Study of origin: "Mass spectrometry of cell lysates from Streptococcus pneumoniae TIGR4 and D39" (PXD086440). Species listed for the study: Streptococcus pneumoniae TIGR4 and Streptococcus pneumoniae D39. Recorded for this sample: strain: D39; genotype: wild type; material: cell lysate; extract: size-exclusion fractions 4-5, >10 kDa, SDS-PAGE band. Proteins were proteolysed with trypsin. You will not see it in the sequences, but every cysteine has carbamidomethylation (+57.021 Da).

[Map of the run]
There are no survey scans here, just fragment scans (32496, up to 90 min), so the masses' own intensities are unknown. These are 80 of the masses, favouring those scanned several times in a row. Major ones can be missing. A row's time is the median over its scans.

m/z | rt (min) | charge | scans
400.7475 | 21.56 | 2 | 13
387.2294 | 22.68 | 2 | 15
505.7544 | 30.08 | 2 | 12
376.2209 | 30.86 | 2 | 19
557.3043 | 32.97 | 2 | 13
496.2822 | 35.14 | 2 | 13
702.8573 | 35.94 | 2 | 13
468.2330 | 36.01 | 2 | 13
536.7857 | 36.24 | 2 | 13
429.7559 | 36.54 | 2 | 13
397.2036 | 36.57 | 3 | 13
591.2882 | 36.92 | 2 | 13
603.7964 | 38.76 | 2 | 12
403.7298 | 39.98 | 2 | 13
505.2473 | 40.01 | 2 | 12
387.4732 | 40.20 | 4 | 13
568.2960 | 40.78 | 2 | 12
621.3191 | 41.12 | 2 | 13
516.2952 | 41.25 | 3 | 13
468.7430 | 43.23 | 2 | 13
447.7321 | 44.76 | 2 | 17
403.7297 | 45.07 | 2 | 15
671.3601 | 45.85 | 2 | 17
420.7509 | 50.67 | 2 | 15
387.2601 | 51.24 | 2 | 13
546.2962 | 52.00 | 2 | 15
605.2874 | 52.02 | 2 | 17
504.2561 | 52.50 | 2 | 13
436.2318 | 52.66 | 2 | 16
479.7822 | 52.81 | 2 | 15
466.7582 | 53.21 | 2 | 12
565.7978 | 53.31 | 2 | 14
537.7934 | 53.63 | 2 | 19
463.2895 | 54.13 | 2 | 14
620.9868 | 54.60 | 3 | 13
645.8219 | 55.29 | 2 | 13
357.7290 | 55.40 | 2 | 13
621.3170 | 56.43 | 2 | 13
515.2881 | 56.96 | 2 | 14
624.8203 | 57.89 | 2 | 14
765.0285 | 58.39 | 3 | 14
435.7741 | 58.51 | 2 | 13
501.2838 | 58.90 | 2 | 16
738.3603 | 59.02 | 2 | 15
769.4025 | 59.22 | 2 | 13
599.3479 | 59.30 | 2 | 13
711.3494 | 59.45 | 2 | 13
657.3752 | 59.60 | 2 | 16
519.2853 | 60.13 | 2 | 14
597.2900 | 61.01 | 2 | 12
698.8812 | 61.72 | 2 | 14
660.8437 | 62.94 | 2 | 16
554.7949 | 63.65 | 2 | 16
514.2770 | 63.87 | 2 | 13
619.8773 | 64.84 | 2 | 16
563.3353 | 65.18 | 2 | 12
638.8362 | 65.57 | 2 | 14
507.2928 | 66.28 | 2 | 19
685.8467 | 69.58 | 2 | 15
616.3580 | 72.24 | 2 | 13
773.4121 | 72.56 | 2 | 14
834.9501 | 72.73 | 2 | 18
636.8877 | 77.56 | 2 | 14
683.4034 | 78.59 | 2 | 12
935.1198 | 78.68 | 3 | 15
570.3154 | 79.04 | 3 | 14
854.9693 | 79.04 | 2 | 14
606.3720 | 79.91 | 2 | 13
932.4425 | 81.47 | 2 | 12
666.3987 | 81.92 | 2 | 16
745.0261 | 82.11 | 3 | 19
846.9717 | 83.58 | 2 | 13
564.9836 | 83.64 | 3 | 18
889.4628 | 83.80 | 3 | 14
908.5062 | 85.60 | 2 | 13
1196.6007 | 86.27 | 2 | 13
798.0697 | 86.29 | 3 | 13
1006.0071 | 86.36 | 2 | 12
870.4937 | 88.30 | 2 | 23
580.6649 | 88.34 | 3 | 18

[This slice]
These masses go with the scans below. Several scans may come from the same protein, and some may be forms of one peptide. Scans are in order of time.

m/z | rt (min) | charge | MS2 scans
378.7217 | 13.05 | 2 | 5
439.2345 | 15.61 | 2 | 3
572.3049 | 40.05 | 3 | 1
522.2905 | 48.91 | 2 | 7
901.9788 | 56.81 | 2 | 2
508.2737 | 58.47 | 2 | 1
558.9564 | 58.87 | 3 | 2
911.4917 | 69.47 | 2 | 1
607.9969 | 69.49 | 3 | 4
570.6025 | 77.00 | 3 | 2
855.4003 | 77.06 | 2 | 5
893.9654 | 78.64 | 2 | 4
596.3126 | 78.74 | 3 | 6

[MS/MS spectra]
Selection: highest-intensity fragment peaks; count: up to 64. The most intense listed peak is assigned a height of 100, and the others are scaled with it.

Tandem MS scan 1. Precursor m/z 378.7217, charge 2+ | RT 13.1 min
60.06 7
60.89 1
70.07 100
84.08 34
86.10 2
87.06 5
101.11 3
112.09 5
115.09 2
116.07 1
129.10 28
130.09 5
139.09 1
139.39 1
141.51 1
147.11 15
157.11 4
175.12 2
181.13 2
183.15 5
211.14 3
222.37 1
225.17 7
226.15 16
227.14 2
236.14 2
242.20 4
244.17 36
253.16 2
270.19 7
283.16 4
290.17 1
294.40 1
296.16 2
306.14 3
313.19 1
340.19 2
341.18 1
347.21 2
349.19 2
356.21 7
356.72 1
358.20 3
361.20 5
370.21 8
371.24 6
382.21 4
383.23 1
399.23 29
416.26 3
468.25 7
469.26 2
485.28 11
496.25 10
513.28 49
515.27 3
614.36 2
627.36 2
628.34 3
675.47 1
Ranked matches: no confident match

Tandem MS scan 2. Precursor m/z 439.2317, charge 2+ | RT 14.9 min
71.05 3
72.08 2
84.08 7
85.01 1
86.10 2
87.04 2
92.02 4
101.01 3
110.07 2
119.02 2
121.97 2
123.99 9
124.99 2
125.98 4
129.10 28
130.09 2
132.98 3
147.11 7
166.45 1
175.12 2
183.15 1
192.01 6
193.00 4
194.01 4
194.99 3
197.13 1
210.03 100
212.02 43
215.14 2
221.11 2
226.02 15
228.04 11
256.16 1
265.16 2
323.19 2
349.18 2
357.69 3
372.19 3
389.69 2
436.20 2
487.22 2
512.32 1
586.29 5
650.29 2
Ranked matches: no peptide assigned

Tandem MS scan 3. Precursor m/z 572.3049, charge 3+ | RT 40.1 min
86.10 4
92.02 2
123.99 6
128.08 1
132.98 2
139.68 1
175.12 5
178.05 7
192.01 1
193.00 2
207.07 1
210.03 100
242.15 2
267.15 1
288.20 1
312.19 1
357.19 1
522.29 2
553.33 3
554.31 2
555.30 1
Ranked matches: no peptide assigned

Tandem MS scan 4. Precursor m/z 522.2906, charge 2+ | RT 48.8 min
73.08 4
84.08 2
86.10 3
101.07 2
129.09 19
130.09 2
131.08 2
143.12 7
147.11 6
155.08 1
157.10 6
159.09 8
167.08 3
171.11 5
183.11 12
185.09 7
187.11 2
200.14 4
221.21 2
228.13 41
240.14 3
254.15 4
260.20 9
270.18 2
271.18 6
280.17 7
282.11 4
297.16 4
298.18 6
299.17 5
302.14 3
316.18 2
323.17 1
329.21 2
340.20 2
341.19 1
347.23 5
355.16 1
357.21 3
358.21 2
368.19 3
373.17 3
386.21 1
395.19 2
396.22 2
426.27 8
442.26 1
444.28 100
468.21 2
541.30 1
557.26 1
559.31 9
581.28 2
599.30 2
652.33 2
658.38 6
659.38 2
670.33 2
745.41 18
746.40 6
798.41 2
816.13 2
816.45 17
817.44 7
Ranked matches:
* AGVASVDPSIK | 99%
Peak identities: 147.11 [y1], 260.20 [y2], 347.23 [y3], 444.28 [y4], 559.31 [y5], 658.38 [y6], 745.41 [y7], 816.45 [y8], 228.13 [b3], 299.17 [b4], 386.21 [b5], 130.09 [y1-NH3], 329.21 [y3-H2O], 426.27 [y4-H2O], 541.30 [y5-H2O], 368.19 [b5-H2O], 101.07 [a2], 200.14 [a3], 271.18 [a4], 358.21 [a5], 143.12 [internal VA-CO], 157.10 [internal GV], 167.08 [internal PS-H2O], 171.11 [internal VA], 185.09 [internal PS], 280.17 [internal PSI-H2O], 298.18 [internal PSI], 302.14 [internal SVD], 357.21 [internal VASV], 373.17 [internal ASVD], 84.08 [imm. K-NH3], 86.10 [imm. L/I]

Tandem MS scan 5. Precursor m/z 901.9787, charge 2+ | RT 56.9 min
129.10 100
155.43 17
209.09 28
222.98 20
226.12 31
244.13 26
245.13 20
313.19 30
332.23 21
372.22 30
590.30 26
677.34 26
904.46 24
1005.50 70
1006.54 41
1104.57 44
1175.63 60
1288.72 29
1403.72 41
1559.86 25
Ranked matches:
* DKGVDLAVTNLSEEGKK | 99%
Peak identities: 332.23 [y3], 590.30 [y5], 677.34 [y6], 904.46 [y8], 1005.50 [y9], 1104.57 [y10], 1175.63 [y11], 1288.72 [y12], 1403.72 [y13], 244.13 [b2], 129.10 [y1-H2O], 226.12 [b2-H2O]

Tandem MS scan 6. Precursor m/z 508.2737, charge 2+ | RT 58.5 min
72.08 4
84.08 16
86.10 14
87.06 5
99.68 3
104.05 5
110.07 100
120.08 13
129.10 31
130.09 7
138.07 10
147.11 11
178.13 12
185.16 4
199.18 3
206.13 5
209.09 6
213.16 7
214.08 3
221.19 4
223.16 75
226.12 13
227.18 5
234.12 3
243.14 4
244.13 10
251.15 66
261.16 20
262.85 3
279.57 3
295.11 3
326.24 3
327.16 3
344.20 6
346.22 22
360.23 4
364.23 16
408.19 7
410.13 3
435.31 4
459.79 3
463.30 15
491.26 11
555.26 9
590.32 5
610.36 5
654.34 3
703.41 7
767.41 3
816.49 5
Ranked matches: unknown

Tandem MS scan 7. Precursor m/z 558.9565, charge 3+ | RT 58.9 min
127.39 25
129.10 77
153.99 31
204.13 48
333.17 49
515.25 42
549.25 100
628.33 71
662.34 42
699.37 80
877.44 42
Ranked matches:
* DKGVDLAVTNLSEEGK | 99%
Peak identities: 204.13 [y2], 333.17 [y3], 549.25 [y5], 662.34 [y6], 877.44 [y8], 515.25 [b5], 628.33 [b6], 699.37 [b7], 129.10 [y1-H2O]

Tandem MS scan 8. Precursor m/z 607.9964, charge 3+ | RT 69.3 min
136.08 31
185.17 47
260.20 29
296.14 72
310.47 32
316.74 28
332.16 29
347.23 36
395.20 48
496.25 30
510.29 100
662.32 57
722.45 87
Ranked matches:
* AEKGEFPGGQVIVYSLK | 90%
Peak identities: 260.20 [y2], 347.23 [y3], 510.29 [y4], 722.45 [y6], 662.32 [b6], 136.08 [imm. Y]

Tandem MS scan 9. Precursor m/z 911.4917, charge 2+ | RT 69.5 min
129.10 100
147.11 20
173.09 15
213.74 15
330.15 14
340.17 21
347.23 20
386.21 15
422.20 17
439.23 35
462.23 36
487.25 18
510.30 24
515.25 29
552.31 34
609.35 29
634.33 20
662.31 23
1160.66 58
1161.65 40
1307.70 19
The same neutral mass as scan 8, at another charge and at about the same time. Recurring here: that scan's b6, y3 and y4.
Ranked matches:
* AEKGEFPGGQVIVYSLK | 90%
Peak identities: 147.11 [y1], 347.23 [y3], 510.30 [y4], 609.35 [y5], 1160.66 [y11], 386.21 [b4], 515.25 [b5], 662.31 [b6], 129.10 [y1-H2O], 173.09 [a2], 487.25 [a5], 439.23 [internal PGGQV], 462.23 [internal KGEF]

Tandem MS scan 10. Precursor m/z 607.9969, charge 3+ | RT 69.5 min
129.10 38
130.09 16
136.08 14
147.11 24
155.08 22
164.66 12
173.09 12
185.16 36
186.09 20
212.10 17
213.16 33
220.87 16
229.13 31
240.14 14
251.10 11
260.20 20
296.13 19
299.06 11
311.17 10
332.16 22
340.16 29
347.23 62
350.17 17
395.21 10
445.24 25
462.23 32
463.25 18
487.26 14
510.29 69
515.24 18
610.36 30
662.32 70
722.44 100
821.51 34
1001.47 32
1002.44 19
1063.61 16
Same neutral mass as scan 9, at another charge and at about the same time. Recurring here: scan 9's b5, b6, y1, y3 and y4.
Ranked matches:
* AEKGEFPGGQVIVYSLK | 99%
Peak identities: 147.11 [y1], 260.20 [y2], 347.23 [y3], 510.29 [y4], 722.44 [y6], 821.51 [y7], 1063.61 [y10], 515.24 [b5], 662.32 [b6], 1001.47 [b10], 129.10 [y1-H2O], 130.09 [y1-NH3], 311.17 [b3-H2O], 173.09 [a2], 155.08 [internal PG], 185.16 [internal VI-CO], 186.09 [internal GQ], 212.10 [internal PGG], 213.16 [internal VI], 251.10 [internal YS], 340.16 [internal PGGQ], 462.23 [internal KGEF], 136.08 [imm. Y]

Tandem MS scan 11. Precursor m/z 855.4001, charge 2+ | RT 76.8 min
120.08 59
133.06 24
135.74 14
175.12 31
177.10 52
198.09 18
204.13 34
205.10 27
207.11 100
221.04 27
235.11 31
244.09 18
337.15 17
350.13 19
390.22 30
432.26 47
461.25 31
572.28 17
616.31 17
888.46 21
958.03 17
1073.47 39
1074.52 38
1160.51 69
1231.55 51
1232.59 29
Ranked matches:
* SFDQSAWEGLQAWGK | 99%
Peak identities: 204.13 [y2], 390.22 [y3], 461.25 [y4], 888.46 [y8], 1074.52 [y9], 1232.59 [y11], 235.11 [b2], 572.28 [y5-NH3], 1231.55 [b11-H2O], 207.11 [a2], 244.09 [internal DQ], 120.08 [imm. F]

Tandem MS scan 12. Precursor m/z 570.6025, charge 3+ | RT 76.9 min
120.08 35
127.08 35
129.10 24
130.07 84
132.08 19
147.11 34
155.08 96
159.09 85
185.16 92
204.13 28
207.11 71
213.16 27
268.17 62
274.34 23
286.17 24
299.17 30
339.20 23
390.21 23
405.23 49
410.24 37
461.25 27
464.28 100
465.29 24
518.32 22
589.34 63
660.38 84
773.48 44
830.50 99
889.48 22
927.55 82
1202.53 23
The same neutral mass as scan 11, in a different charge state and at about the same time. Shared peaks include that scan's y2, y3 and y4.
Ranked matches:
* SFDQSAWEGLQAWGK | 90%
Peak identities: 147.11 [y1], 204.13 [y2], 390.21 [y3], 461.25 [y4], 129.10 [y1-H2O], 207.11 [a2], 299.17 [internal GLQ], 120.08 [imm. F], 159.09 [imm. W]

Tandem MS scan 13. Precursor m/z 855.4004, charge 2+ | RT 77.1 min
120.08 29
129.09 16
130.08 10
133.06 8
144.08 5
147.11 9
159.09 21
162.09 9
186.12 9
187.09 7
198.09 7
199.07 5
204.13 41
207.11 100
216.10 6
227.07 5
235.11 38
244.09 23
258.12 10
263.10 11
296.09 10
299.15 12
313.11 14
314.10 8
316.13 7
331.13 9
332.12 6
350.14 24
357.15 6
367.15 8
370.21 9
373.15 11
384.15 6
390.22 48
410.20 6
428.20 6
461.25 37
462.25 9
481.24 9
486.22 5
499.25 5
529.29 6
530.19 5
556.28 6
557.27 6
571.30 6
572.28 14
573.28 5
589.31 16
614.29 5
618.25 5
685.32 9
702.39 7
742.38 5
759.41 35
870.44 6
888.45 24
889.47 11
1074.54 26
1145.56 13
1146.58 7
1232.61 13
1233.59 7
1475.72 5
Same neutral mass as scan 12, in a different charge state and at about the same time. Recurring here: scan 12's y1, y2, y3 and y4.
Ranked matches:
* SFDQSAWEGLQAWGK | 99%
Peak identities: 147.11 [y1], 204.13 [y2], 390.22 [y3], 461.25 [y4], 589.31 [y5], 702.39 [y6], 759.41 [y7], 888.45 [y8], 1074.54 [y9], 1145.56 [y10], 1232.61 [y11], 1475.72 [y13], 235.11 [b2], 350.14 [b3], 186.12 [y2-H2O], 572.28 [y5-NH3], 742.38 [y7-NH3], 870.44 [y8-H2O], 332.12 [b3-H2O], 618.25 [b6-H2O], 207.11 [a2], 198.09 [internal QS-H2O], 216.10 [internal QS], 244.09 [internal DQ], 258.12 [internal AW], 263.10 [internal FD], 316.13 [internal WE], 331.13 [internal DQS], 370.21 [internal GLQA], 120.08 [imm. F], 159.09 [imm. W]

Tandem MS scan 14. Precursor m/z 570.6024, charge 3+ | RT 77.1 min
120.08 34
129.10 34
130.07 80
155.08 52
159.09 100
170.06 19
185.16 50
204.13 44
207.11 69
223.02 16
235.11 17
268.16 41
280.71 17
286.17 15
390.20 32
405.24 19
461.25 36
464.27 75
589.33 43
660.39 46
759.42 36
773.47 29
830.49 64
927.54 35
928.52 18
Same neutral mass as scan 11, in a different charge state and at about the same time. The peaks in common include that scan's b2, y2 and y4.
Ranked matches:
* SFDQSAWEGLQAWGK | 90%
Peak identities: 204.13 [y2], 461.25 [y4], 759.42 [y7], 235.11 [b2], 129.10 [y1-H2O], 207.11 [a2], 120.08 [imm. F], 159.09 [imm. W]

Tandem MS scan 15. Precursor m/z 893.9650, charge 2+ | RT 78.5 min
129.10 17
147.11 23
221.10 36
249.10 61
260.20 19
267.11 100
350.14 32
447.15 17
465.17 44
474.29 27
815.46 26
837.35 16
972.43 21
Ranked matches:
* EHTDLNYVLIDDVIK | 90%
Peak identities: 147.11 [y1], 260.20 [y2], 474.29 [y4], 267.11 [b2], 972.43 [b8], 129.10 [y1-H2O], 249.10 [b2-H2O], 350.14 [b3-H2O], 465.17 [b4-H2O]

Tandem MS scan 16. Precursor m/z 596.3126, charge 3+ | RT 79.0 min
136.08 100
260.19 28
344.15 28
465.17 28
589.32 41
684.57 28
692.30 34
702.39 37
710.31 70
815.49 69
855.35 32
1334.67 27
Ranked matches:
* EHTDLNYVLIDDVIK | 90%
Peak identities: 260.19 [y2], 589.32 [y5], 815.49 [y7], 710.31 [b6], 465.17 [b4-H2O], 692.30 [b6-H2O], 855.35 [b7-H2O], 344.15 [internal IDD], 136.08 [imm. Y]

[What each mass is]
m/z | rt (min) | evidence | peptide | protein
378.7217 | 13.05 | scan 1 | unknown | -
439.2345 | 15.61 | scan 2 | unknown | -
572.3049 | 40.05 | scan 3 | unknown | -
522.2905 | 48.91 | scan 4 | AGVASVDPSIK | Membrane lipoprotein TmpC (A0A0H2ZR79)
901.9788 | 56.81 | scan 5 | DKGVDLAVTNLSEEGKK | Membrane lipoprotein TmpC (A0A0H2ZR79)
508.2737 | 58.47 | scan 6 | unknown | -
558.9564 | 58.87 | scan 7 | DKGVDLAVTNLSEEGK | Membrane lipoprotein TmpC (A0A0H2ZR79)
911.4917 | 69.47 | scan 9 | AEKGEFPGGQVIVYSLK | Membrane lipoprotein TmpC (A0A0H2ZR79)
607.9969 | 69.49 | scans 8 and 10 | AEKGEFPGGQVIVYSLK | Membrane lipoprotein TmpC (A0A0H2ZR79)
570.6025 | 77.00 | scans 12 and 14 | SFDQSAWEGLQAWGK | Membrane lipoprotein TmpC (A0A0H2ZR79)
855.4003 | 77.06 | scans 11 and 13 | SFDQSAWEGLQAWGK | Membrane lipoprotein TmpC (A0A0H2ZR79)
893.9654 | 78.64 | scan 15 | EHTDLNYVLIDDVIK | Membrane lipoprotein TmpC (A0A0H2ZR79)
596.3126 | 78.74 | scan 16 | EHTDLNYVLIDDVIK | Membrane lipoprotein TmpC (A0A0H2ZR79)

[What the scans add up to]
- Scans 4, 5, 7, 8, 9, 10, 11, 12, 13, 14, 15 and 16: 6 peptides of Membrane lipoprotein TmpC (SPD_0739, A0A0H2ZR79). These scans cover residues 53-67, 119-133, 185-195 and 298-331 of its 350 residues.